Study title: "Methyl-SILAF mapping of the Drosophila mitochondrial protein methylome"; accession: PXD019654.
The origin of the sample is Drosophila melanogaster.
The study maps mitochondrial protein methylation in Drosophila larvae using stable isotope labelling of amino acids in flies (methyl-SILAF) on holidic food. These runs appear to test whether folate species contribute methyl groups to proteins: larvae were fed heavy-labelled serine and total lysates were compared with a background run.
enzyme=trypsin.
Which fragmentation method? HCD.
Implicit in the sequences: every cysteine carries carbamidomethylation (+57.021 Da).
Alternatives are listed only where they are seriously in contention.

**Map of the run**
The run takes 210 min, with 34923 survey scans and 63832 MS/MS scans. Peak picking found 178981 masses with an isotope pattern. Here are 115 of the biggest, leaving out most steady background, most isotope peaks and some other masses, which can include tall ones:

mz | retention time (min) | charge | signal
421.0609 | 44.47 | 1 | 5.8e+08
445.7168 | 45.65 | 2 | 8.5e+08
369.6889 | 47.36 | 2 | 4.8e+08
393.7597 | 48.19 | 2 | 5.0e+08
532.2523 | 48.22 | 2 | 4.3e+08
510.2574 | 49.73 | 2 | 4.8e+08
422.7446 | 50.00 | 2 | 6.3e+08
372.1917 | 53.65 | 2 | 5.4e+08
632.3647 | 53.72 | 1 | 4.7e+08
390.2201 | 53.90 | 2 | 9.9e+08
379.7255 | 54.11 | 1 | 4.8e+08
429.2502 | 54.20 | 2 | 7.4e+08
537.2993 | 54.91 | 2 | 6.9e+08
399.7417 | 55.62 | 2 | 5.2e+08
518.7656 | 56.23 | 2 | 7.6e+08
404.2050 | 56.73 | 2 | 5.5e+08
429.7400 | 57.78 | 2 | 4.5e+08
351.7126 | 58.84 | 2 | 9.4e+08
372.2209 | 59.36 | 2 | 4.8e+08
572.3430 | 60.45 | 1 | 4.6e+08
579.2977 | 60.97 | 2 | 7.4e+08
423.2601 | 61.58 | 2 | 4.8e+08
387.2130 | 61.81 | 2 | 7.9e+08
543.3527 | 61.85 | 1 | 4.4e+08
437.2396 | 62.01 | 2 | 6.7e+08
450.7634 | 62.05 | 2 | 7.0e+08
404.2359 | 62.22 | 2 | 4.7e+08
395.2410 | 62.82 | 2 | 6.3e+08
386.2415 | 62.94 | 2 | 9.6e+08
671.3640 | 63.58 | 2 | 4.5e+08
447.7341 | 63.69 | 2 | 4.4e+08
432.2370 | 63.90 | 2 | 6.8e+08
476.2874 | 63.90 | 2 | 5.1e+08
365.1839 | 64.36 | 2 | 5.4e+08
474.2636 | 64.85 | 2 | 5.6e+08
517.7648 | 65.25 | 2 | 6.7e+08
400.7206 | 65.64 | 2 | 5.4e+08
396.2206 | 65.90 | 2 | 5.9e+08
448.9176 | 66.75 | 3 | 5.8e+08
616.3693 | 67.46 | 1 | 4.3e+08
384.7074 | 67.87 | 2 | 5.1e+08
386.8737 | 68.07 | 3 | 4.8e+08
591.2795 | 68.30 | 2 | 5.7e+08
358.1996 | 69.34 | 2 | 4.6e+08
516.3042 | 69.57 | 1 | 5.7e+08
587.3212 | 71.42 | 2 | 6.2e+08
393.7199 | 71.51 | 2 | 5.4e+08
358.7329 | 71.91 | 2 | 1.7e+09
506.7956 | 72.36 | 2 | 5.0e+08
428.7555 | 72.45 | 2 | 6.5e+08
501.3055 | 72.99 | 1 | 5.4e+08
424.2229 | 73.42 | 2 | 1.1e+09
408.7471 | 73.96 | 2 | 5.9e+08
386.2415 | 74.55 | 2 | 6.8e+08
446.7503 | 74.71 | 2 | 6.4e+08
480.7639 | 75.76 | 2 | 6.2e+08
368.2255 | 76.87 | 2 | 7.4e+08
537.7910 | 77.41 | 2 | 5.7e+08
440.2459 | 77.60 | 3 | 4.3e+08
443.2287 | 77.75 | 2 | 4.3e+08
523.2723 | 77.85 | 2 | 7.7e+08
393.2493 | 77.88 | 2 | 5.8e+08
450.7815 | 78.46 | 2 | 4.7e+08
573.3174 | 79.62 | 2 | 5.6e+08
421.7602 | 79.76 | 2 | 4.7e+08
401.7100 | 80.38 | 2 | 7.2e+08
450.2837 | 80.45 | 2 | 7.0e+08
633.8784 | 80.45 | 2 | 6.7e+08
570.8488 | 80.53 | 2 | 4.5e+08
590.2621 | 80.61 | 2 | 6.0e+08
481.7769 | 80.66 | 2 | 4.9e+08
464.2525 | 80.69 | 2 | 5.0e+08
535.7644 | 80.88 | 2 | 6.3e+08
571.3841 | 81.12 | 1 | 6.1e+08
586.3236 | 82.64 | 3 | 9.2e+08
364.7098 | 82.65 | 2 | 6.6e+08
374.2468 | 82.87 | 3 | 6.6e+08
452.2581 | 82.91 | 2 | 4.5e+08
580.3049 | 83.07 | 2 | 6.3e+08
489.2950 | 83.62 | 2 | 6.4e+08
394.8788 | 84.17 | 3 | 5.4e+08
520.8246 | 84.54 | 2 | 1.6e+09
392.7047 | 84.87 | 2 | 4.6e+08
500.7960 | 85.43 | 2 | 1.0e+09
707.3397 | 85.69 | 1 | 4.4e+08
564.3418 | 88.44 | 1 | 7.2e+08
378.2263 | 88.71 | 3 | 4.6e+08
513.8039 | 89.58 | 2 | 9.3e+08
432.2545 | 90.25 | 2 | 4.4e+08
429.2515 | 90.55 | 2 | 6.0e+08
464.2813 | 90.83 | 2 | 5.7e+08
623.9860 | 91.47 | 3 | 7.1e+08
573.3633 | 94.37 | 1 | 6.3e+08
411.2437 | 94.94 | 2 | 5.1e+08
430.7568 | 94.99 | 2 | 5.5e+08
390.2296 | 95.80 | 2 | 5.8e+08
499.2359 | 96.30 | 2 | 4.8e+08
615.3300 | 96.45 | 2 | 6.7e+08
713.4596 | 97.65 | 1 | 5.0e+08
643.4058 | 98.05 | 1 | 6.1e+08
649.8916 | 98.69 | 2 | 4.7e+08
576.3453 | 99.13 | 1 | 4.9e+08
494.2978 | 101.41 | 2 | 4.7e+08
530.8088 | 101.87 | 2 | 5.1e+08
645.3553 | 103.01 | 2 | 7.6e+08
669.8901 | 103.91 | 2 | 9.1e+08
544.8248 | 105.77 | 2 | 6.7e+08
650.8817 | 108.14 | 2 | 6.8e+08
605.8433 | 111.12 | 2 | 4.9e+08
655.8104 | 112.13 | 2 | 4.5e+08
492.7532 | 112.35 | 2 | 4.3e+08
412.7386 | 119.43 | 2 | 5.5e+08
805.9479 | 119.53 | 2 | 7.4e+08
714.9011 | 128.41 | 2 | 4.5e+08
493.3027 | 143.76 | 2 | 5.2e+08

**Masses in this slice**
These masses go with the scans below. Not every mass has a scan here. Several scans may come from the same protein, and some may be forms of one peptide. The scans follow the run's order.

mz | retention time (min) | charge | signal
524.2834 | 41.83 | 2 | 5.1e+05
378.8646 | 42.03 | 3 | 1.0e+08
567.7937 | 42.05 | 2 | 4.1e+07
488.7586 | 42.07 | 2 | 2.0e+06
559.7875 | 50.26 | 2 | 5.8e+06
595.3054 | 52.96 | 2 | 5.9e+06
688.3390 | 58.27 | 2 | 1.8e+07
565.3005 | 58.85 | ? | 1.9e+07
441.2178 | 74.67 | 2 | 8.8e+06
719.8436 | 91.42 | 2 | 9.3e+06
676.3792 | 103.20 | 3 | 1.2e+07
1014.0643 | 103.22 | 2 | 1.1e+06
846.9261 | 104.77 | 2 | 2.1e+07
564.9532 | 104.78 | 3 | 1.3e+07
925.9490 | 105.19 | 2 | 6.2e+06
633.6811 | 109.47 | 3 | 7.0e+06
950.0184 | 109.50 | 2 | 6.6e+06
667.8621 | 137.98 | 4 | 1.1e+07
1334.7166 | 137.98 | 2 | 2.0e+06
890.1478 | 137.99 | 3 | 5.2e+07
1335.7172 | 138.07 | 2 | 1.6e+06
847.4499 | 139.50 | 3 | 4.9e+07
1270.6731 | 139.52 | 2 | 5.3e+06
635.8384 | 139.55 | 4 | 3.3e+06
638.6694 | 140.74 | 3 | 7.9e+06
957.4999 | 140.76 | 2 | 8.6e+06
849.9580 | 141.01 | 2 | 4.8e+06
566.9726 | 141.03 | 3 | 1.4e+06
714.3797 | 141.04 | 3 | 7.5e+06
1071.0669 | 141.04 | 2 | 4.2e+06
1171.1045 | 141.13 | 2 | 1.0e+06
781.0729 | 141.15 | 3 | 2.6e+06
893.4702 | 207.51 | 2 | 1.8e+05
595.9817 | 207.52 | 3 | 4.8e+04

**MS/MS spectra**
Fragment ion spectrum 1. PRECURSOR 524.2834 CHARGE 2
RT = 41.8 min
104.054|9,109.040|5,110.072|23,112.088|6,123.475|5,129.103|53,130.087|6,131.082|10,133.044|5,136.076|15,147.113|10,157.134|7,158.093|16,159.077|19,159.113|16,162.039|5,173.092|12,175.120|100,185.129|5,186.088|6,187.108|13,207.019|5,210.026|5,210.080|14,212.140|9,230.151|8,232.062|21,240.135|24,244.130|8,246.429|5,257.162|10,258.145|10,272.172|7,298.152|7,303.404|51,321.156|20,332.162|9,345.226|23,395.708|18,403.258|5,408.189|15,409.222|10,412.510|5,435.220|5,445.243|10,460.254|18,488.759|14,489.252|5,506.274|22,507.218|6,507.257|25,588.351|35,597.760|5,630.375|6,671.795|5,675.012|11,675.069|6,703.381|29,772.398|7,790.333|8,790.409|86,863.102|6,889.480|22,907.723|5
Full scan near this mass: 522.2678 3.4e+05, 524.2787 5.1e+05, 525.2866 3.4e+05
Peptide call: ASVSDKDVAR, 90%
From: AT02348p (UQCR-C2, Q9VV75)
What each peak is:
175.120	y1
790.409	y7
588.351	y5
703.381	y6
240.135	b3-H2O
345.226	y3
889.480	y8
159.077	b2
395.708	y7++
460.254	y4
158.093	y1-NH3
159.113	int SV-CO
488.759	y9++
187.108	int SV
445.243	y8++
258.145	b3
131.082	a2
230.151	a3
244.130	int DK
772.398	y7-H2O
112.088	imm(R-NH3)

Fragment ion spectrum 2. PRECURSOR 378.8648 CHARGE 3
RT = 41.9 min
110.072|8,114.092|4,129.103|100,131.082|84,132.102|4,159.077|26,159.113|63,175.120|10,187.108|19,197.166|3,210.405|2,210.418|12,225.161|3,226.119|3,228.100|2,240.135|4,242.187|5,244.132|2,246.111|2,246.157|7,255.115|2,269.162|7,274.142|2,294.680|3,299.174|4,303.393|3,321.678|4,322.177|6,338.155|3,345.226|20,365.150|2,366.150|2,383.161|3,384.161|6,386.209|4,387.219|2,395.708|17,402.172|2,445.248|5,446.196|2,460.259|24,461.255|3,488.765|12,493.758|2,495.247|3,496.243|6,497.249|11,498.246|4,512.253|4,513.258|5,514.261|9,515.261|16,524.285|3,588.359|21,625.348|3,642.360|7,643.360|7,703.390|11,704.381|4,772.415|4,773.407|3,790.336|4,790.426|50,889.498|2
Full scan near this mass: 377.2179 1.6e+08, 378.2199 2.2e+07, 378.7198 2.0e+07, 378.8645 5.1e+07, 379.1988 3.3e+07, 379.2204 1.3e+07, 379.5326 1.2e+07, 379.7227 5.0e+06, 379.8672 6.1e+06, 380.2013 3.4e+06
Relative to scan 1, this peptide measures about 87.02 Da heavier. Recurring here: that scan's y4, y5, y6, y7, y7++, y8, y8++ and y9++.
Peptide call: SASVSDKDVAR, 99%
From: AT02348p (UQCR-C2, Q9VV75)
What each peak is:
131.082	a2
790.426	y7
159.077	b2
460.259	y4
588.359	y5
345.226	y3
395.708	y7++
515.261	y10-H2O++
488.765	y9++
703.390	y6
175.120	y1
246.157	y2
445.248	y8++
772.415	y7-H2O
294.680	y5++
524.285	y10++
889.498	y8
246.111	b3
228.100	b3-H2O
446.196	int SDKD
274.142	int SVS

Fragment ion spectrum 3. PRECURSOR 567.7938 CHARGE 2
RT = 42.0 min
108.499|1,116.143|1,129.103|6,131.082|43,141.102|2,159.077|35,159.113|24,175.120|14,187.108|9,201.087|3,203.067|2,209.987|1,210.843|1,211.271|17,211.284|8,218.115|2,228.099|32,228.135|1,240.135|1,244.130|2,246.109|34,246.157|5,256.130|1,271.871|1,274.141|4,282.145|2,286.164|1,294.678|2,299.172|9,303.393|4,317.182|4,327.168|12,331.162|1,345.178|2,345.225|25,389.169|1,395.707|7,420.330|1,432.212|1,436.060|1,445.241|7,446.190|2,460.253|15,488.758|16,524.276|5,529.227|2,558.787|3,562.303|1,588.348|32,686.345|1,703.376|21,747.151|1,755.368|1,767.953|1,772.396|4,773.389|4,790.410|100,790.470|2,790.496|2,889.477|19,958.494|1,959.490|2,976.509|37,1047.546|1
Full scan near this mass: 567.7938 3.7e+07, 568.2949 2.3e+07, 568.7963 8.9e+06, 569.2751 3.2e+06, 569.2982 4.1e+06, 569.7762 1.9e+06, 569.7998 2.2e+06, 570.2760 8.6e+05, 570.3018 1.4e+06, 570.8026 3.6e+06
The same neutral mass as scan 2, in a different charge state and at about the same time. Recurring here: that scan's y5++, y6, y7, y7++, y8, y8++, y9++ and y10++.
Peptide call: SASVSDKDVAR, 99%
From: AT02348p (UQCR-C2, Q9VV75)
What each peak is:
790.410	y7
131.082	a2
976.509	y9
159.077	b2
246.109	b3
588.348	y5
228.099	b3-H2O
345.225	y3
159.113	int SV-CO
703.376	y6
889.477	y8
488.758	y9++
460.253	y4
175.120	y1
327.168	b4-H2O
187.108	int SV
445.241	y8++
395.707	y7++
246.157	y2
524.276	y10++
317.182	a4
773.389	y7-NH3
772.396	y7-H2O
274.141	int SVS
558.787	precursor-H2O++
959.490	y9-NH3
529.227	b6-H2O
294.678	y5++
345.178	b4
218.115	a3
203.067	int SD
244.130	int DK
446.190	int SDKD
389.169	int SVSD
958.494	y9-H2O
286.164	y5-NH3++
256.130	int SVS-H2O
331.162	int SDK
1047.546	y10
686.345	y6-NH3
432.212	b5

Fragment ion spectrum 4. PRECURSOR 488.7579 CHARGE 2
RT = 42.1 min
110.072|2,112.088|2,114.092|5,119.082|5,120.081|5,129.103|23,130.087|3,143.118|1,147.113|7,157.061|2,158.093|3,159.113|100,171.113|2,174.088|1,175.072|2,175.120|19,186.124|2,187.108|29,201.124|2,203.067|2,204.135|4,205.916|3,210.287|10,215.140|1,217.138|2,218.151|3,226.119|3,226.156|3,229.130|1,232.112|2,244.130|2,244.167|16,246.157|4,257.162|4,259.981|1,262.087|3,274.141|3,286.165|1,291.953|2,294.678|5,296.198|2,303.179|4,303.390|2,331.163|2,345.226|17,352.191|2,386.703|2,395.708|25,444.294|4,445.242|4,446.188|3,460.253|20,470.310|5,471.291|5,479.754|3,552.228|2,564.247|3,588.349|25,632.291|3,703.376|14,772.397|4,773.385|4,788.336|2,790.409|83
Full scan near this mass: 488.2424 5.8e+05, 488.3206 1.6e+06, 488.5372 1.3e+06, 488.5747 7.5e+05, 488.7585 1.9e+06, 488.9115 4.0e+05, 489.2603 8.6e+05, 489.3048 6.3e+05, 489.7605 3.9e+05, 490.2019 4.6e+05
Compared with scan 1, the neutral mass is about 71.05 Da lighter. The peaks in common include scan 1's y1, y3, y4, y5, y6, y7, y7++ and y8++.
Peptide call: SVSDKDVAR, 99%
From: AT02348p (UQCR-C2, Q9VV75)
What each peak is:
159.113	a2
790.409	y7
187.108	b2
395.708	y7++
588.349	y5
460.253	y4
175.120	y1
345.226	y3
703.376	y6
294.678	y5++
772.397	y7-H2O
246.157	y2
773.385	y7-NH3
445.242	y8++
274.141	b3
446.188	int SDKD
479.754	precursor-H2O++
632.291	b6
158.093	y1-NH3
386.703	y7-H2O++
352.191	y6++
244.130	int DK
112.088	imm(R-NH3)
175.072	int SD-CO
203.067	int SD
171.113	int VA
331.163	int SDK
286.165	y5-NH3++
229.130	y2-NH3
143.118	int VA-CO

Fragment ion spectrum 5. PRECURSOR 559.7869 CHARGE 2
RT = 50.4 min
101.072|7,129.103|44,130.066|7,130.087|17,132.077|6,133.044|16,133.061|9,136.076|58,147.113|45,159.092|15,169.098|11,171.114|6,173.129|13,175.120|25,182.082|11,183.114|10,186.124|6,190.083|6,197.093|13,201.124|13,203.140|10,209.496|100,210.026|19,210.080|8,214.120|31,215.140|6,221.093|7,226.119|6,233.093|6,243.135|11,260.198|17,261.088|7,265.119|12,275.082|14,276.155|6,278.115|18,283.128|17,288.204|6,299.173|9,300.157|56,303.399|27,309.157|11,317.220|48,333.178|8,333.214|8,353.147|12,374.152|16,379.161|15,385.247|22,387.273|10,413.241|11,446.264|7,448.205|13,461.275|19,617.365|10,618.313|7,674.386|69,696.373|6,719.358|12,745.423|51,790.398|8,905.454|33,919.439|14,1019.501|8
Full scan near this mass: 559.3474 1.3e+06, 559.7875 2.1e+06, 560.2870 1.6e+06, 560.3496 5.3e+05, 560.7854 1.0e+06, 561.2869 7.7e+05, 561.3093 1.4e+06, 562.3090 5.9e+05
Peptide call: VNCAGGVGASVK, 99%
From: AT02348p (UQCR-C2, Q9VV75)
What each peak is:
674.386	y8
745.423	y9
147.113	y1
129.103	y1-H2O
905.454	y10
214.120	b2
461.275	y5
130.087	y1-NH3
133.044	imm(C(cam))
374.152	b3
197.093	b2-NH3
617.365	y7
333.214	y3
1019.501	y11
186.124	a2

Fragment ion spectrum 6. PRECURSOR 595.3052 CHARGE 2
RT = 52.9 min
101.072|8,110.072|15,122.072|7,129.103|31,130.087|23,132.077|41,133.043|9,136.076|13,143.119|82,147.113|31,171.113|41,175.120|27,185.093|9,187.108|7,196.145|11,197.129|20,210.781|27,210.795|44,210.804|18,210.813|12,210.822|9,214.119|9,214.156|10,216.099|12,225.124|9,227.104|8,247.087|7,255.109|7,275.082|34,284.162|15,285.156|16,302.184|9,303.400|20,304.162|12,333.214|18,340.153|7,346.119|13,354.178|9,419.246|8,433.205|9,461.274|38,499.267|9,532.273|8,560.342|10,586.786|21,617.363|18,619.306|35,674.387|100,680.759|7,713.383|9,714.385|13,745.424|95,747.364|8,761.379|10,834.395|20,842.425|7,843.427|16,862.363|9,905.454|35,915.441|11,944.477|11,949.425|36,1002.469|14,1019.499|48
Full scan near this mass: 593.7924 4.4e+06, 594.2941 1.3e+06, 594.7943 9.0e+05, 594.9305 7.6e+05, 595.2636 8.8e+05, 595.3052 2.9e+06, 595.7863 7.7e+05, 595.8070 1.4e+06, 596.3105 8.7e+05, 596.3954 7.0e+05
Against scan 5, the neutral mass is about 71.04 Da heavier. Shared peaks include that scan's y1, y3, y5, y7, y8, y9, y10 and y11. Moved by the same mass: scan 5's b2 to 285.156 (b3 here).
Peptide call: AVNCAGGVGASVK, 99%
From: AT02348p (UQCR-C2, Q9VV75)
What each peak is:
674.387	y8
745.424	y9
143.119	a2
1019.499	y11
171.113	b2
461.274	y5
905.454	y10
275.082	int NC
147.113	y1
129.103	y1-H2O
130.087	y1-NH3
333.214	y3
617.363	y7
285.156	b3
1002.469	y11-NH3
346.119	int NCA
216.099	int GAS
560.342	y6
214.119	int VN
133.043	imm(C(cam))
247.087	int NC-CO
187.108	int SV

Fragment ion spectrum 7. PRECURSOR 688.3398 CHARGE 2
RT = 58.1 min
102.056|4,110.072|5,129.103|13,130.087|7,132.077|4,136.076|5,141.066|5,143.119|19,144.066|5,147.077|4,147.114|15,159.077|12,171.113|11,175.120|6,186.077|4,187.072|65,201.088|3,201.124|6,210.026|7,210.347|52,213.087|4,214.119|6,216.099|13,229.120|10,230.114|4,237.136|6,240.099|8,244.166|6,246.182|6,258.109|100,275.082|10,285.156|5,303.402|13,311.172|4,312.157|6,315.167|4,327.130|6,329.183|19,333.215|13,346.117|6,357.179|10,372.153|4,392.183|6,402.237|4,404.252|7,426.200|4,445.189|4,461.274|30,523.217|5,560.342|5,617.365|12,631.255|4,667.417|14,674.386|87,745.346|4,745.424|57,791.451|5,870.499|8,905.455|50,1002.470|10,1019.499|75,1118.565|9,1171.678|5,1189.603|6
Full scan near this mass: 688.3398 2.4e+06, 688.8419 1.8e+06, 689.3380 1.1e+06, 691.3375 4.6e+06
Relative to scan 6, this peptide measures about 186.07 Da heavier. The peaks in common include that scan's y3, y5, y6, y7, y8, y9, y10 and y11. Moved by the same mass: that scan's b2 to 357.179 (b4 here).
Peptide call: GEAVNCAGGVGASVK, 99%
From: AT02348p (UQCR-C2, Q9VV75)
What each peak is:
258.109	b3
674.386	y8
1019.499	y11
187.072	b2
745.424	y9
905.455	y10
461.274	y5
143.119	int AV-CO
329.183	y8-NH3++
147.114	y1
333.215	y3
129.103	y1-H2O
216.099	int GAS
159.077	a2
617.365	y7
171.113	int AV
357.179	b4
1002.470	y11-NH3
275.082	int NC
1118.565	y12
240.099	b3-H2O
404.252	y4
130.087	y1-NH3
1189.603	y13
346.117	int NCA
246.182	y2
214.119	int VN
285.156	int AVN
560.342	y6
102.056	imm(E)
315.167	int VGAS
230.114	a3
631.255	b6
445.189	int AVNC
201.088	int EA

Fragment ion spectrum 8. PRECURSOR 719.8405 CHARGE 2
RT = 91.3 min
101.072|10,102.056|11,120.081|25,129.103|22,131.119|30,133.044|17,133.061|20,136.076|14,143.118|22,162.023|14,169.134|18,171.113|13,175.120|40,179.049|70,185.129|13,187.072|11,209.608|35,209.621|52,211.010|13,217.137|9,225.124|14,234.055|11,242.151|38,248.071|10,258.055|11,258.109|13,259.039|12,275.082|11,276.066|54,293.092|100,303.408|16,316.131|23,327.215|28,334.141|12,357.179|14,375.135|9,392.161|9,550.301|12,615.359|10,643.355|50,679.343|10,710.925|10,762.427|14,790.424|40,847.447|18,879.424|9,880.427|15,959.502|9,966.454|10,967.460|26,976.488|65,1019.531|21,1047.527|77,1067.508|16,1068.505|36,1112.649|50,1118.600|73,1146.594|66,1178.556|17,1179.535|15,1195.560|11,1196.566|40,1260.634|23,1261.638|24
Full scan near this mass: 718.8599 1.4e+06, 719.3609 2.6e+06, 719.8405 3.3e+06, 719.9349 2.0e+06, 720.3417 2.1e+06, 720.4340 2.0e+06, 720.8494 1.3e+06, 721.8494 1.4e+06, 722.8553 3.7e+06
Peptide call: RGTSAGLFGEAVNC, 99%
From: AT02348p (UQCR-C2, Q9VV75)
What each peak is:
293.092	y2
1047.527	b11
1118.600	a12
179.049	y1
1146.594	b12
976.488	b10
276.066	y2-NH3
643.355	b7
790.424	b8
242.151	int AGL
120.081	imm(F)
1261.638	b13 isotope
1260.634	b13
316.131	int FGE-H2O
1019.531	a11
847.447	b9
133.044	imm(C(cam))
762.427	a8
357.179	int GEAV
258.109	int GEA
334.141	int FGE
275.082	y2-H2O
102.056	imm(E)
615.359	a7
392.161	y3
375.135	y3-NH3

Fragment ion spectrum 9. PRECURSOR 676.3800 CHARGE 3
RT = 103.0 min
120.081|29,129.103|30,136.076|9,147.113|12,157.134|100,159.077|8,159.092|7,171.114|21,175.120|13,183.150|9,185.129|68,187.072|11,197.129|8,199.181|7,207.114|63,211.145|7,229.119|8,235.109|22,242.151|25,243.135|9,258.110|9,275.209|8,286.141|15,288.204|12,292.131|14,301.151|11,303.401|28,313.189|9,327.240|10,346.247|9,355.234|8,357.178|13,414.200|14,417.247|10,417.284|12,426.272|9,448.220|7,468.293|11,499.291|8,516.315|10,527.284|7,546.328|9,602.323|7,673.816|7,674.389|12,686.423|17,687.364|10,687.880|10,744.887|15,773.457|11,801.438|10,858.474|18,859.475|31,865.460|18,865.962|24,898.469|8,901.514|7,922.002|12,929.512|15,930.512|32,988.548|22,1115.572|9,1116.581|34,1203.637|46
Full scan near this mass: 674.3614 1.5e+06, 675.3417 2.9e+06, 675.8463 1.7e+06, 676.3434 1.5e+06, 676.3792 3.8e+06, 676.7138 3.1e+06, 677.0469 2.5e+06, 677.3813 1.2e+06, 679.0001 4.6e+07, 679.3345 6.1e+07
Peptide call: ALLGAIDGISQSQVQEAAKK, 99%
From: AT02348p (UQCR-C2, Q9VV75)
What each peak is:
157.134	a2
185.129	b2
1203.637	y11
129.103	y1-H2O
242.151	int LGA
865.962	y17++ isotope
988.548	y9
171.114	int LG
865.460	y17++
286.141	int IDG
744.887	y14++
357.178	int VQE
674.389	y6
147.113	y1
922.002	y18++
417.284	y4
773.457	y7
327.240	a4
801.438	y15++
258.110	int QE
546.328	y5
346.247	y3
426.272	b5
355.234	b4
229.119	int ID
275.209	y2
602.323	y11++
901.514	y8

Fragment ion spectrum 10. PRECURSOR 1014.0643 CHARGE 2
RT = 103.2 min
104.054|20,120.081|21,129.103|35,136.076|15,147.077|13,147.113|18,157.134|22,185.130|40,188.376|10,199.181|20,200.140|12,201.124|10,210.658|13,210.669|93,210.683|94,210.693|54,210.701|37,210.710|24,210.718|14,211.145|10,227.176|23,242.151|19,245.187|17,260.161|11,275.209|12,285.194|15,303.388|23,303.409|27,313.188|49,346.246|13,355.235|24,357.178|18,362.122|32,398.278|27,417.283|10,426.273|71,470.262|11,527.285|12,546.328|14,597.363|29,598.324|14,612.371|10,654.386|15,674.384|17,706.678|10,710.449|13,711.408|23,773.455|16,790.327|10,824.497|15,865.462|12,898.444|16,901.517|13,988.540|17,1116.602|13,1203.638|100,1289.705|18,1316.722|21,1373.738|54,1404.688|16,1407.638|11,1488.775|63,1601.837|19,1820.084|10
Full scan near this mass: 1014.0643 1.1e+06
The same neutral mass as scan 9, at another charge and at about the same time. The peaks in common include that scan's y4, y5, y6, y7, y8, y9, y11 and y17++.
Peptide call: ALLGAIDGISQSQVQEAAKK, 99%
From: AT02348p (UQCR-C2, Q9VV75)
What each peak is:
1203.638	y11
426.273	b5
1488.775	y14
1373.738	y13
185.130	b2
129.103	y1-H2O
398.278	a5
355.235	b4
711.408	b8
157.134	a2
1316.722	y12
242.151	int LGA
147.113	y1
357.178	int VQE
988.540	y9
674.384	y6
773.455	y7
824.497	b9
654.386	b7
546.328	y5
1116.602	y10
901.517	y8
346.246	y3
865.462	y17++
275.209	y2
417.283	y4

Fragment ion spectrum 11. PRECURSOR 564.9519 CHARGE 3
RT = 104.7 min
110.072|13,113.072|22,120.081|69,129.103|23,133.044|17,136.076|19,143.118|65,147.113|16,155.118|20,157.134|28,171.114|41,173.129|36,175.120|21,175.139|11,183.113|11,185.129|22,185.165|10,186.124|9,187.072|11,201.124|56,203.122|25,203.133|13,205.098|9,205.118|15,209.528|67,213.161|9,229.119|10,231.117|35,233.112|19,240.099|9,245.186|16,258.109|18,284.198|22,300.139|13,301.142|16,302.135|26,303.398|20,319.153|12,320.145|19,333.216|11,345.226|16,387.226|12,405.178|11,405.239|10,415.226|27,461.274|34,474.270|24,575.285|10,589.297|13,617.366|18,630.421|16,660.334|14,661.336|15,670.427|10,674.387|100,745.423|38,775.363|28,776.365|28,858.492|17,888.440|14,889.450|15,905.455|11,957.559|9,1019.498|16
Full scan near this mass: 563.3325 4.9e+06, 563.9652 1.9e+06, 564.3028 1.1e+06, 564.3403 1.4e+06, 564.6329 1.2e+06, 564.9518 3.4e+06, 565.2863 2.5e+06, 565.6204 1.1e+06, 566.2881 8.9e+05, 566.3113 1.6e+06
Compared with scan 7, this peptide measures about 317.17 Da heavier. Shared peaks include scan 7's y1, y3, y5, y7, y8, y9, y10 and y11. Moved by the same mass: scan 7's b3 to 575.285 (b6 here).
Peptide call: GLFGEAVNCAGGVGASVK, 99%
From: AT02348p (UQCR-C2, Q9VV75)
What each peak is:
674.387	y8
120.081	imm(F)
143.118	a2
171.114	b2
745.423	y9
461.274	y5
129.103	y1-H2O
617.366	y7
258.109	int GEA
133.044	imm(C(cam))
147.113	y1
1019.498	y11
387.226	y4-NH3
905.455	y10
333.216	y3
405.178	int FGEA
575.285	b6
240.099	int GEA-H2O

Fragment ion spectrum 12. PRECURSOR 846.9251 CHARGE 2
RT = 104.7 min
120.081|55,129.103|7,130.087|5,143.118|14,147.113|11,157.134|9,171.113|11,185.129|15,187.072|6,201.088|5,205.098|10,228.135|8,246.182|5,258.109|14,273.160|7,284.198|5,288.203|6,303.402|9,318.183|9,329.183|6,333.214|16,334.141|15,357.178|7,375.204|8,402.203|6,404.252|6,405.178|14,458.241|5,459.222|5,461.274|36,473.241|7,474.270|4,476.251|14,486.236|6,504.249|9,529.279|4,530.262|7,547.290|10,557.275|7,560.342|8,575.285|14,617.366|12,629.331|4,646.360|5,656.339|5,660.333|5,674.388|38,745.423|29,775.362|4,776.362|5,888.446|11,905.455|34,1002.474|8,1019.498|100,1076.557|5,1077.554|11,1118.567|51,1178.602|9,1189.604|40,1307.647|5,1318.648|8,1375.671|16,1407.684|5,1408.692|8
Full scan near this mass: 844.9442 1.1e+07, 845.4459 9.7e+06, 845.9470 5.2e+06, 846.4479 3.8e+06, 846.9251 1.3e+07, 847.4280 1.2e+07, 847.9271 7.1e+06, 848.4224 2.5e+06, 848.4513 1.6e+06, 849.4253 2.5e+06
Same neutral mass as scan 11, in a different charge state and at about the same time. The peaks in common include that scan's y1, y3, y5, y7, y8, y9, y10 and y11.
Peptide call: GLFGEAVNCAGGVGASVK, 99%
From: AT02348p (UQCR-C2, Q9VV75)
What each peak is:
1019.498	y11
120.081	imm(F)
1118.567	y12
1189.604	y13
674.388	y8
461.274	y5
905.455	y10
745.423	y9
1375.671	y15
333.214	y3
334.141	int FGE
405.178	int FGEA
143.118	a2
258.109	int GEA
476.251	a5
575.285	b6
617.366	y7
147.113	y1
171.113	b2
547.290	a6
205.098	int FG
504.249	b5
318.183	b3
1318.648	y14
375.204	b4
228.135	int VGA
1002.474	y11-NH3
560.342	y6
357.178	int GEAV
557.275	b6-H2O
129.103	y1-H2O
187.072	int GE
404.252	y4
486.236	b5-H2O
246.182	y2
656.339	b7-H2O
130.087	y1-NH3
201.088	int EA

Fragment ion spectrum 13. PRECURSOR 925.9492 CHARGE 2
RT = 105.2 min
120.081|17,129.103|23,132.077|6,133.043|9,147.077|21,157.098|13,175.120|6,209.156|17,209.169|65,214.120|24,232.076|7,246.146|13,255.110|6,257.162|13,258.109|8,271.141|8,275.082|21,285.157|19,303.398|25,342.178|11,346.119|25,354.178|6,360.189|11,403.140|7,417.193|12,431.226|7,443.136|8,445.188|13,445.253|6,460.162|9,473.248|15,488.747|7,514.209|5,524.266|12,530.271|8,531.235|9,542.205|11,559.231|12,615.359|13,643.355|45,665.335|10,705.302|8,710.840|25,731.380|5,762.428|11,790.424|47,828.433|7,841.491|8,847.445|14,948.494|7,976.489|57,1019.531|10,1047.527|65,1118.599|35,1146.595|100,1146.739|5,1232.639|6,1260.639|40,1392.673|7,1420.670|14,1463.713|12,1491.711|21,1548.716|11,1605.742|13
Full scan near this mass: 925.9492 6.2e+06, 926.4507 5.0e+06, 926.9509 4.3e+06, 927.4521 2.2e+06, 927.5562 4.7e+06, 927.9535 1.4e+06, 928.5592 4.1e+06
Against scan 8, this peptide measures about 412.22 Da heavier. Recurring here: scan 8's b7, b8, b9, b10, b11, b12 and b13. Shifted by that mass: that scan's y2 to 705.302 (y8 here).
Peptide call: RGTSAGLFGEAVNCAGGVGA, 99%
From: AT02348p (UQCR-C2, Q9VV75)
What each peak is:
1146.595	b12
1047.527	b11
976.489	b10
790.424	b8
643.355	b7
1260.639	b13
1118.599	a12
710.840	b14++
346.119	int NCA
214.120	int VN
129.103	int GV-CO
275.082	int NC
147.077	y2
1491.711	b15
285.157	y4-H2O
120.081	imm(F)
473.248	b5
847.445	b9
1420.670	b14
1605.742	b17
445.188	int AVNC
246.146	y3
157.098	int GV
615.359	a7
524.266	b11++
1463.713	a15
762.428	a8
360.189	y5
1548.716	b16
1019.531	a11
133.043	imm(C(cam))
258.109	int GEA
705.302	y8
271.141	int GGVG
530.271	b6
403.140	int NCAG
488.747	b10++
1392.673	a14
431.226	y6
948.494	a10
232.076	int CA
1232.639	a13
445.253	a5

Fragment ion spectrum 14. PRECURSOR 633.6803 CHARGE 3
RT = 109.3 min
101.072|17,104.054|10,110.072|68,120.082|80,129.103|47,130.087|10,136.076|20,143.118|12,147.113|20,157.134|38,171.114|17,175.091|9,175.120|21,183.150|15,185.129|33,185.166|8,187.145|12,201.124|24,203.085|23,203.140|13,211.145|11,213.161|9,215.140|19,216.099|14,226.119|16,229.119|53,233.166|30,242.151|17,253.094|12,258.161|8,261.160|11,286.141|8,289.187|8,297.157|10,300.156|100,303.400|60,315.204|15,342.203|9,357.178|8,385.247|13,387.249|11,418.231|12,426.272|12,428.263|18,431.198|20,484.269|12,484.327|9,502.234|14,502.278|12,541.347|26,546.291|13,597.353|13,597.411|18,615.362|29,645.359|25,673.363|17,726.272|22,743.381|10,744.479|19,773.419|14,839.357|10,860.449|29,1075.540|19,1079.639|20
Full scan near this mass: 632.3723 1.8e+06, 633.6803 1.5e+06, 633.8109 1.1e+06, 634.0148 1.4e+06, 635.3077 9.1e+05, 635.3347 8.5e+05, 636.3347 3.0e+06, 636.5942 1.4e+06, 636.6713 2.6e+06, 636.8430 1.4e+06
Against scan 10, this peptide measures about 128.09 Da lighter. Recurring here: that scan's b2, b5 and y1. Moved by the same mass: that scan's y4 to 289.187 (y3 here), y5 to 418.231 (y4 here), y6 to 546.291 (y5 here), y7 to 645.359 (y6 here), y8 to 773.419 (y7 here).
Peptide call: ALLGAIDGISQSQVQEAAK, 99%
From: AT02348p (UQCR-C2, Q9VV75)
What each peak is:
129.103	y1-H2O
157.134	a2
185.129	b2
860.449	y8
645.359	y6
201.124	y2-NH3
147.113	y1
1075.540	y10
101.072	imm(Q)
773.419	y7
546.291	y5
418.231	y4
426.272	b5
130.087	y1-NH3
289.187	y3

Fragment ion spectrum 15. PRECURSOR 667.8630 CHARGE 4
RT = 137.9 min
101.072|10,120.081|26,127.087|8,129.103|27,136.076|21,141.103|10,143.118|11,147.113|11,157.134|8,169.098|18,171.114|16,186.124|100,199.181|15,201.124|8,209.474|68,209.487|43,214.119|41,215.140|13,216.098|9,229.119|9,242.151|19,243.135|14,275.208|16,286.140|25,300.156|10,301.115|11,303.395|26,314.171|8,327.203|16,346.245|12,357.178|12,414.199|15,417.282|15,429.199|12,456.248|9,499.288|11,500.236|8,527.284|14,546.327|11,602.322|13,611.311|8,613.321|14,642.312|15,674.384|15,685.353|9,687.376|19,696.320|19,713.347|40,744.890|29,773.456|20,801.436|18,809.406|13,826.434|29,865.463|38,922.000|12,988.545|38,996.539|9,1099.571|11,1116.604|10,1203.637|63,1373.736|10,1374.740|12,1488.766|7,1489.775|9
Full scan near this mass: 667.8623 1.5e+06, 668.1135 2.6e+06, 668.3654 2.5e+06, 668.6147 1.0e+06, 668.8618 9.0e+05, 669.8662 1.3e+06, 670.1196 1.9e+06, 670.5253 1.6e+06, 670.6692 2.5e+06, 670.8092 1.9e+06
Against scan 9, the neutral mass is about 641.30 Da heavier. The peaks in common include scan 9's y7, y9, y11, y11++, y14++, y15++, y17++ and y18++. Moved by the same mass: scan 9's b2 to 826.434 (b8 here), b4 to 996.539 (b10 here).
Peptide call: NVLEADALLGAIDGISQSQVQEAAKK, 99%
From: AT02348p (UQCR-C2, Q9VV75)
What each peak is:
186.124	a2
1203.637	y11
214.119	b2
713.347	b7
865.463	y17++
988.545	y9
826.434	b8
744.890	y14++
129.103	y1-H2O
286.140	int IDG
773.456	y7
696.320	b7-NH3
242.151	int LGA
687.376	y13++
801.436	y15++
171.114	int LG
275.208	y2
327.203	b3
417.282	y4
642.312	b6
674.384	y6
243.135	int LE
527.284	b5
215.140	int LE-CO
602.322	y11++
809.406	b8-NH3
346.245	y3
922.000	y18++
429.199	int LEAD
1374.740	y13 isotope
357.178	int VQE
546.327	y5
143.118	int LG-CO
499.288	a5
147.113	y1
1099.571	y10-NH3
101.072	imm(Q)
1373.736	y13
1116.604	y10
300.156	int DAL
1489.775	y14 isotope
216.098	int SQ
229.119	int ID
456.248	b4
685.353	a7
996.539	b10
201.124	int IS
314.171	int LEA
1488.766	y14

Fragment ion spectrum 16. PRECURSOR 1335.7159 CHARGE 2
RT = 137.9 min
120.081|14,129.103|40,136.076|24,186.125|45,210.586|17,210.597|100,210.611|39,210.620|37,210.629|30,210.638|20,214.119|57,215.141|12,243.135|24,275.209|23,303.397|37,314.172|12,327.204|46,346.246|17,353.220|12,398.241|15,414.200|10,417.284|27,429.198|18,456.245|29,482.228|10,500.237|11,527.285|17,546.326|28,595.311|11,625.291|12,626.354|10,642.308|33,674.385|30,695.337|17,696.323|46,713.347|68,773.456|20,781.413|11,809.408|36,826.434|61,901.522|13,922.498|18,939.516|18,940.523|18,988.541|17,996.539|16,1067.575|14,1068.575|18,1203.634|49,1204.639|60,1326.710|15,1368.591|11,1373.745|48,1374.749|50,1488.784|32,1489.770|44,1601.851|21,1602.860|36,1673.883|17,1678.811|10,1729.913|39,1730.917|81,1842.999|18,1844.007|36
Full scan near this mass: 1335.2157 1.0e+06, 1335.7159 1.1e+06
Peptide call: NVLEADALLGAIDGISQSQVQEAAKK as its M+2 isotope, 99%
From: AT02348p (UQCR-C2, Q9VV75)
What each peak is:
1730.917	y17 isotope
713.347	b7
826.434	b8
1204.639	y11 isotope
214.119	b2
1374.749	y13 isotope
1203.634	y11
1373.745	y13
327.204	b3
696.323	b7-NH3
186.125	a2
129.103	y1-H2O
1729.913	y17
809.408	b8-NH3
1602.860	y15 isotope
1844.007	y18 isotope
642.308	b6
674.385	y6
456.245	b4
546.326	y5
417.284	y4
243.135	int LE
275.209	y2
1601.851	y15
773.456	y7
940.523	b9 isotope
922.498	b9-NH3
1068.575	b11 isotope
1842.999	y18
429.198	int LEAD
939.516	b9
988.541	y9
695.337	b7-H2O
346.246	y3
527.285	b5
996.539	b10
1067.575	b11
625.291	b6-NH3
215.141	int LE-CO
314.172	int LEA

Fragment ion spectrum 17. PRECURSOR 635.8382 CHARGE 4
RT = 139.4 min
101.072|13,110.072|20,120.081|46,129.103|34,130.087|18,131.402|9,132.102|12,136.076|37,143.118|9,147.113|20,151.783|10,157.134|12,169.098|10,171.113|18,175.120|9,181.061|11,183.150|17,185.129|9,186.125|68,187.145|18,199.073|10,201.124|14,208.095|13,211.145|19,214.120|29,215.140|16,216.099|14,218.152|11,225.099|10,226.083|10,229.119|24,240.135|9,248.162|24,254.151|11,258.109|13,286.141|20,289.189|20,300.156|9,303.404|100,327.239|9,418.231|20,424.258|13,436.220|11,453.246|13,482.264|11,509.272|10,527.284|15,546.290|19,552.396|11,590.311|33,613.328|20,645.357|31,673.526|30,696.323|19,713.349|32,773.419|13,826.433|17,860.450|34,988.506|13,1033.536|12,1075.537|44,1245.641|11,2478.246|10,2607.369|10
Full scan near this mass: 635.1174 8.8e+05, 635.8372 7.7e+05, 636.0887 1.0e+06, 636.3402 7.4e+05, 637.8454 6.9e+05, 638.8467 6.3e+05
Relative to scan 15, the neutral mass is about 128.10 Da lighter. Shared peaks include that scan's b2, b5, b7, b8 and y1. Shifted by that mass: scan 15's y3 to 218.152 (y2 here), y4 to 289.189 (y3 here), y5 to 418.231 (y4 here), y6 to 546.290 (y5 here), y7 to 645.357 (y6 here).
Peptide call: NVLEADALLGAIDGISQSQVQEAAK, 99%
From: AT02348p (UQCR-C2, Q9VV75)
What each peak is:
186.125	a2
1075.537	y10
129.103	y1-H2O
860.450	y8
713.349	b7
645.357	y6
214.120	b2
286.141	int IDG
147.113	y1
289.189	y3
418.231	y4
696.323	b7-NH3
546.290	y5
130.087	y1-NH3
826.433	b8
527.284	b5
201.124	y2-NH3
773.419	y7
101.072	imm(Q)
988.506	y9
258.109	int ADA
1245.641	y12
218.152	y2
509.272	b5-H2O
300.156	int DAL

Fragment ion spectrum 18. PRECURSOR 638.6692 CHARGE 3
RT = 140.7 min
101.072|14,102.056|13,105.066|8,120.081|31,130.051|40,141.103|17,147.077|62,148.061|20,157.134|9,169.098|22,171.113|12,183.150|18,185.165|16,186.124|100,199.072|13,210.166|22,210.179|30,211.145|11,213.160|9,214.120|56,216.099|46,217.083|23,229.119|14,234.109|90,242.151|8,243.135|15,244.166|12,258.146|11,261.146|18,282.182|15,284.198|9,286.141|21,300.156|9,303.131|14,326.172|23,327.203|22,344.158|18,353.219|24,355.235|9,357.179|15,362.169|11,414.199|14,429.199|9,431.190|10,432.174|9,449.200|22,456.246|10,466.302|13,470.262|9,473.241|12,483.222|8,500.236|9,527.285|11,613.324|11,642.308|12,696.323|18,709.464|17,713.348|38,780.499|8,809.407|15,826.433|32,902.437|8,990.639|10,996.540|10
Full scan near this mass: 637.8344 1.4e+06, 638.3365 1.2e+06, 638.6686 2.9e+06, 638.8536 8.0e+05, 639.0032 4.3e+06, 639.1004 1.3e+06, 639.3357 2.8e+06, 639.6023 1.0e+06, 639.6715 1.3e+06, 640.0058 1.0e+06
Against scan 17, the neutral mass is about 626.34 Da lighter. The peaks in common include scan 17's b2, b5, b7 and b8. Shifted by that mass: scan 17's y7 to 147.077 (y1 here), y8 to 234.109 (y2 here), y9 to 362.169 (y3 here), y10 to 449.200 (y4 here).
Peptide call: NVLEADALLGAIDGISQSQ, 99%
From: AT02348p (UQCR-C2, Q9VV75)
What each peak is:
186.124	a2
234.109	y2
147.077	y1
214.120	b2
216.099	y2-H2O
130.051	y1-NH3
713.348	b7
826.433	b8
217.083	y2-NH3
327.203	b3
449.200	y4
286.141	int IDG
696.323	b7-NH3
344.158	y3-H2O
185.165	int VL-CO
243.135	int LE
357.179	int GAID
809.407	b8-NH3
101.072	imm(Q)
303.131	int SQS
229.119	int ID
102.056	imm(E)
171.113	int LG
642.308	b6
258.146	int GIS
527.285	b5
362.169	y3
431.190	y4-H2O
996.540	b10
456.246	b4
284.198	int LLG
355.235	int ALLG
213.160	int VL
300.156	int DAL
432.174	y4-NH3
429.199	int LEAD
242.151	int LGA

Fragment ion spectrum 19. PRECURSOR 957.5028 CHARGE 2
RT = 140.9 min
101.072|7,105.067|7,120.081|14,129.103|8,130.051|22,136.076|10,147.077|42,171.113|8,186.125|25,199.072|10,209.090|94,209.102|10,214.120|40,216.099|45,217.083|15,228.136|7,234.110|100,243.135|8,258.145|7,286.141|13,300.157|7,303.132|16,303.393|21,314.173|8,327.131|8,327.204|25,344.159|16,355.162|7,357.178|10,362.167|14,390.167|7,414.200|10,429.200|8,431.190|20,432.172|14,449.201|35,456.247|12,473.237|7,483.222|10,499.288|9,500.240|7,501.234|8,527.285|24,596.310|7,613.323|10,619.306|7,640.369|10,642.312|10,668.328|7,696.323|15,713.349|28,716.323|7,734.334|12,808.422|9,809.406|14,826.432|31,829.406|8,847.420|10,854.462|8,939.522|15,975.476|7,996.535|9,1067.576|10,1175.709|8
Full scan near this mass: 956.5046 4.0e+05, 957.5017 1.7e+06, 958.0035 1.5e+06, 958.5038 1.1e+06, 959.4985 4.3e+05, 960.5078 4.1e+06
The same neutral mass as scan 18, at another charge and at about the same time. The peaks in common include that scan's b6, b7, b8, b10, y1, y2, y3 and y4.
Peptide call: NVLEADALLGAIDGISQSQ, 99%
From: AT02348p (UQCR-C2, Q9VV75)
What each peak is:
234.110	y2
216.099	y2-H2O
147.077	y1
214.120	b2
449.201	y4
826.432	b8
713.349	b7
327.204	b3
186.125	a2
527.285	b5
130.051	y1-NH3
431.190	y4-H2O
303.132	int SQS
344.159	y3-H2O
696.323	b7-NH3
939.522	b9
217.083	y2-NH3
432.172	y4-NH3
362.167	y3
809.406	b8-NH3
286.141	int IDG
456.247	b4
734.334	y7
357.178	int GAID
642.312	b6
1067.576	b11
847.420	y8
808.422	b8-H2O
996.535	b10
499.288	a5
171.113	int LG
314.173	int LEA
243.135	int LE
429.200	int LEAD
829.406	y8-H2O
258.145	int GIS
300.157	int DAL
619.306	y6
975.476	y10
716.323	y7-H2O
101.072	imm(Q)

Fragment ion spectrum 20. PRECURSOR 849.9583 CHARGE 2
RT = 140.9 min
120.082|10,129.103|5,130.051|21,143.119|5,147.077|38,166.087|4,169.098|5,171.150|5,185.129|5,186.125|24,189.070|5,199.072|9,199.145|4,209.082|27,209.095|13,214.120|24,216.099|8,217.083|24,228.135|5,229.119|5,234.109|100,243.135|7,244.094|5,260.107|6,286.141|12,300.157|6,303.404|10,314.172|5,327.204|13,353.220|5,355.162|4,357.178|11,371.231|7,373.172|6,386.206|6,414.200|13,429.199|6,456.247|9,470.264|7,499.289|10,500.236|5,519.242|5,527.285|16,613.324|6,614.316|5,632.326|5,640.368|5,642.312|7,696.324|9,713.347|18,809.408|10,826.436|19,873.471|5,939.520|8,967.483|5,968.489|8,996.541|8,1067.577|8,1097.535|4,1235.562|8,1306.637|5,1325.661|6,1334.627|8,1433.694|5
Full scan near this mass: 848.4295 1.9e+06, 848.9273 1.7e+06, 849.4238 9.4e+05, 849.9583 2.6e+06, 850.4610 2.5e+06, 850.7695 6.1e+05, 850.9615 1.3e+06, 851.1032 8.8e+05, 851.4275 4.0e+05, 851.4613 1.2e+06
Against scan 18, the neutral mass is about 215.08 Da lighter. Recurring here: scan 18's b4, b5, b6, b7, b8, b10, y1 and y2.
Peptide call: NVLEADALLGAIDGISQ, 90%
From: AT02348p (UQCR-C2, Q9VV75)
What each peak is:
234.109	y2
147.077	y1
214.120	b2
217.083	y2-NH3
186.125	a2
130.051	y1-NH3
826.436	b8
713.347	b7
527.285	b5
327.204	b3
286.141	int IDG
357.178	int GAID
499.289	a5
809.408	b8-NH3
456.247	b4
696.324	b7-NH3
939.520	b9
996.541	b10
1067.577	b11
216.099	y2-H2O
243.135	int LE
642.312	b6
373.172	int DGIS
300.157	int DAL
386.206	y4-H2O
429.199	int LEAD
185.129	int AL
632.326	y6
519.242	y5
229.119	int ID
873.471	y9
314.172	int LEA
614.316	y6-H2O

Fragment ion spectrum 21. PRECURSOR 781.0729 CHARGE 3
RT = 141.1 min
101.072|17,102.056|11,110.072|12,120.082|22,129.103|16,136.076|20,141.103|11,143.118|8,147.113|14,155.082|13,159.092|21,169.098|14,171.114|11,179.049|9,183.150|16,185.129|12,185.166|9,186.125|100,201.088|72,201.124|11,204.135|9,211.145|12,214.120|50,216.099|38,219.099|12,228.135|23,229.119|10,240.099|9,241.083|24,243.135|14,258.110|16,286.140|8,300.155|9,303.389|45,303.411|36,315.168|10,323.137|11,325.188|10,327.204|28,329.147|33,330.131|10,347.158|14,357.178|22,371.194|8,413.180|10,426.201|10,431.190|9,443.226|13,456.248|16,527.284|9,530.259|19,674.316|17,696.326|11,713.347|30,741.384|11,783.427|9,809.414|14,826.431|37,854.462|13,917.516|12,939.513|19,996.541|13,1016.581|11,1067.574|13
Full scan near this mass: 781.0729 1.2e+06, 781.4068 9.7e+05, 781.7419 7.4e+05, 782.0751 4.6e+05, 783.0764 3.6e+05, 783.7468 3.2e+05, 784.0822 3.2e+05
Against scan 17, this peptide measures about 199.13 Da lighter. Shared peaks include that scan's b2, b5, b7 and b8. Shifted by that mass: scan 17's y4 to 219.099 (y2 here), y5 to 347.158 (y3 here).
Peptide call: NVLEADALLGAIDGISQSQVQEA, 99%
From: AT02348p (UQCR-C2, Q9VV75)
What each peak is:
186.125	a2
201.088	y2-H2O
214.120	b2
216.099	int SQ
826.431	b8
329.147	y3-H2O
713.347	b7
327.204	b3
228.135	int QV
357.178	int VQE
939.513	b9
101.072	imm(Q)
258.110	int QE
456.248	b4
243.135	int LE
809.414	b8-NH3
347.158	y3
443.226	int QSQV
996.541	b10
1067.574	b11
185.129	int AL
219.099	y2
201.124	int IS
102.056	imm(E)
696.326	b7-NH3
171.114	int LG
315.168	int SQV
229.119	int ID
330.131	y3-NH3
300.155	int DAL
527.284	b5
431.190	int SQSQ
240.099	int QE-H2O
371.194	int ADAL
286.140	int IDG
143.118	int LG-CO

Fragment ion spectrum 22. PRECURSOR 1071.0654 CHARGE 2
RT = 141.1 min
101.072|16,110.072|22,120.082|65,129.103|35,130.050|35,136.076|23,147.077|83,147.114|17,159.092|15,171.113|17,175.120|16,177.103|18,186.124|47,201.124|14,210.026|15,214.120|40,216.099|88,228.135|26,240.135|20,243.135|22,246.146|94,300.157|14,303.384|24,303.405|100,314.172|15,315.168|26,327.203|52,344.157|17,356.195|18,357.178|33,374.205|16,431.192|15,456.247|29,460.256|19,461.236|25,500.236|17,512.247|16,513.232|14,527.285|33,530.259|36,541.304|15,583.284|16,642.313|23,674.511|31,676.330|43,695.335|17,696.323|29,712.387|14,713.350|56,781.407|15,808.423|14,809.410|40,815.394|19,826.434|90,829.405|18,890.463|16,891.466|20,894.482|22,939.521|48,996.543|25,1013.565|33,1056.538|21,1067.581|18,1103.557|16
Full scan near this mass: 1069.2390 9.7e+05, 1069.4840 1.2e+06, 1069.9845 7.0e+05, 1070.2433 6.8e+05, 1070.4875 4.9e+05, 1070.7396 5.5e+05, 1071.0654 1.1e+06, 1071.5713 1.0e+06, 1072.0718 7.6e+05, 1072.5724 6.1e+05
Against scan 21, this peptide measures about 200.08 Da lighter. Recurring here: scan 21's b3, b4, b5, b7, b8, b9, b10 and b11. Shifted by that mass: that scan's y3 to 147.077 (y1 here).
Peptide call: NVLEADALLGAIDGISQSQVQ, 99%
From: AT02348p (UQCR-C2, Q9VV75)
What each peak is:
246.146	y2
826.434	b8
216.099	int SQ
147.077	y1
713.350	b7
327.203	b3
939.521	b9
186.124	a2
676.330	y6
214.120	b2
809.410	b8-NH3
130.050	y1-NH3
527.285	b5
357.178	y3-NH3
456.247	b4
696.323	b7-NH3
315.168	int SQV
228.135	y2-H2O
996.543	b10
461.236	y4
642.313	b6
243.135	int LE
1056.538	y10-H2O
356.195	y3-H2O
829.405	y8-NH3
1067.581	b11
695.335	b7-H2O
171.113	int LG
344.157	int QSQ
374.205	y3
101.072	imm(Q)
431.192	int SQSQ
314.172	int LEA
808.423	b8-H2O
201.124	int IS
300.157	int DAL

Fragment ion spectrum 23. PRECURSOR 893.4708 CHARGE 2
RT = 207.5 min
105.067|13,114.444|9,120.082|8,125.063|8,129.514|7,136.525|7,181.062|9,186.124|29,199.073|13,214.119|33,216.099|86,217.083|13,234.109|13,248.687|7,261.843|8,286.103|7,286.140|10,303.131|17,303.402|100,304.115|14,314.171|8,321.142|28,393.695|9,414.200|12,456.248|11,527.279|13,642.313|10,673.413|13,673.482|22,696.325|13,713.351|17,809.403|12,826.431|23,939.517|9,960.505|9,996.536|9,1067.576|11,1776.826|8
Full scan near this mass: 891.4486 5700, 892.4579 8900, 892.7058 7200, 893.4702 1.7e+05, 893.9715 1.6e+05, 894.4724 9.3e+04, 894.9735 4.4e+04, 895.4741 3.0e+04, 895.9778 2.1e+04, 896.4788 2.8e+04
Relative to scan 20, the neutral mass is about 87.03 Da heavier. Shared peaks include that scan's b4, b5, b6, b7, b8, b9, b10 and b11. Shifted by that mass: scan 20's y1 to 234.109 (y2 here), y2 to 321.142 (y3 here), y9 to 960.505 (y10 here).
Peptide call: NVLEADALLGAIDGISQS, 99%
From: AT02348p (UQCR-C2, Q9VV75)
What each peak is:
216.099	y2-H2O
214.119	b2
186.124	a2
321.142	y3
826.431	b8
713.351	b7
303.131	y3-H2O
304.115	y3-NH3
217.083	y2-NH3
696.325	b7-NH3
234.109	y2
527.279	b5
809.403	b8-NH3
456.248	b4
1067.576	b11
286.140	int IDG
642.313	b6
939.517	b9
960.505	y10
996.536	b10
314.171	int LEA

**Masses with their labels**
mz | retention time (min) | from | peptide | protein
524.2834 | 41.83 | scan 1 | ASVSDKDVAR | UQCR-C2
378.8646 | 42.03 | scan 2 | SASVSDKDVAR | UQCR-C2
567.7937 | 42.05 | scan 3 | SASVSDKDVAR | UQCR-C2
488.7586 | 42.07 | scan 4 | SVSDKDVAR | UQCR-C2
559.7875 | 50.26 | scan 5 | VNCAGGVGASVK | UQCR-C2
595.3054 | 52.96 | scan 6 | AVNCAGGVGASVK | UQCR-C2
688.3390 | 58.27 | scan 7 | GEAVNCAGGVGASVK | UQCR-C2
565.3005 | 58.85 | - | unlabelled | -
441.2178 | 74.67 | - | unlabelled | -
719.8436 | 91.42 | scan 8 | RGTSAGLFGEAVNC | UQCR-C2
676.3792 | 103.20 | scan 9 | ALLGAIDGISQSQVQEAAKK | UQCR-C2
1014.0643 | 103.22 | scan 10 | ALLGAIDGISQSQVQEAAKK | UQCR-C2
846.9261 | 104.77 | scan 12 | GLFGEAVNCAGGVGASVK | UQCR-C2
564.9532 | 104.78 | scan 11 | GLFGEAVNCAGGVGASVK | UQCR-C2
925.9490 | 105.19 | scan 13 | RGTSAGLFGEAVNCAGGVGA | UQCR-C2
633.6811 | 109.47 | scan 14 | ALLGAIDGISQSQVQEAAK | UQCR-C2
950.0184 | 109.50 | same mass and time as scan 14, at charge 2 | ALLGAIDGISQSQVQEAAK | UQCR-C2
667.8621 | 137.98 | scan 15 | NVLEADALLGAIDGISQSQVQEAAKK | UQCR-C2
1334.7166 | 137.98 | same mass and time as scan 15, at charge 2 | NVLEADALLGAIDGISQSQVQEAAKK | UQCR-C2
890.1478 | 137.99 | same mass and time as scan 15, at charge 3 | NVLEADALLGAIDGISQSQVQEAAKK | UQCR-C2
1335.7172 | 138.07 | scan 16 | NVLEADALLGAIDGISQSQVQEAAKK as its M+2 isotope | UQCR-C2
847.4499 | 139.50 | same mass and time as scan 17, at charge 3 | NVLEADALLGAIDGISQSQVQEAAK | UQCR-C2
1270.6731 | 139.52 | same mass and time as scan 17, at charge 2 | NVLEADALLGAIDGISQSQVQEAAK | UQCR-C2
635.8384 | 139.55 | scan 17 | NVLEADALLGAIDGISQSQVQEAAK | UQCR-C2
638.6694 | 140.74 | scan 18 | NVLEADALLGAIDGISQSQ | UQCR-C2
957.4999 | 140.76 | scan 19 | NVLEADALLGAIDGISQSQ | UQCR-C2
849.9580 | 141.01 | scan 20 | NVLEADALLGAIDGISQ | UQCR-C2
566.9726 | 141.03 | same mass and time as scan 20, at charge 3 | NVLEADALLGAIDGISQ | UQCR-C2
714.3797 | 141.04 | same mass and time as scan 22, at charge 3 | NVLEADALLGAIDGISQSQVQ | UQCR-C2
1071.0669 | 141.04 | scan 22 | NVLEADALLGAIDGISQSQVQ | UQCR-C2
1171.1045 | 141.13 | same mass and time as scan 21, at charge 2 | NVLEADALLGAIDGISQSQVQEA | UQCR-C2
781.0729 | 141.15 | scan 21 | NVLEADALLGAIDGISQSQVQEA | UQCR-C2
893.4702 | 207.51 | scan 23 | NVLEADALLGAIDGISQS | UQCR-C2
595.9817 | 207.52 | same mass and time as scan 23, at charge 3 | NVLEADALLGAIDGISQS | UQCR-C2

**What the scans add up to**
- Scans 1, 2, 3, 4, 5, 6, 7, 8, 9, 10, 11, 12, 13, 14, 15, 16, 17, 18, 19, 20, 21, 22 and 23: 18 peptides of AT02348p (UQCR-C2, Q9VV75). These scans cover residues 291-313, 349-359 and 391-416 of its 440 residues.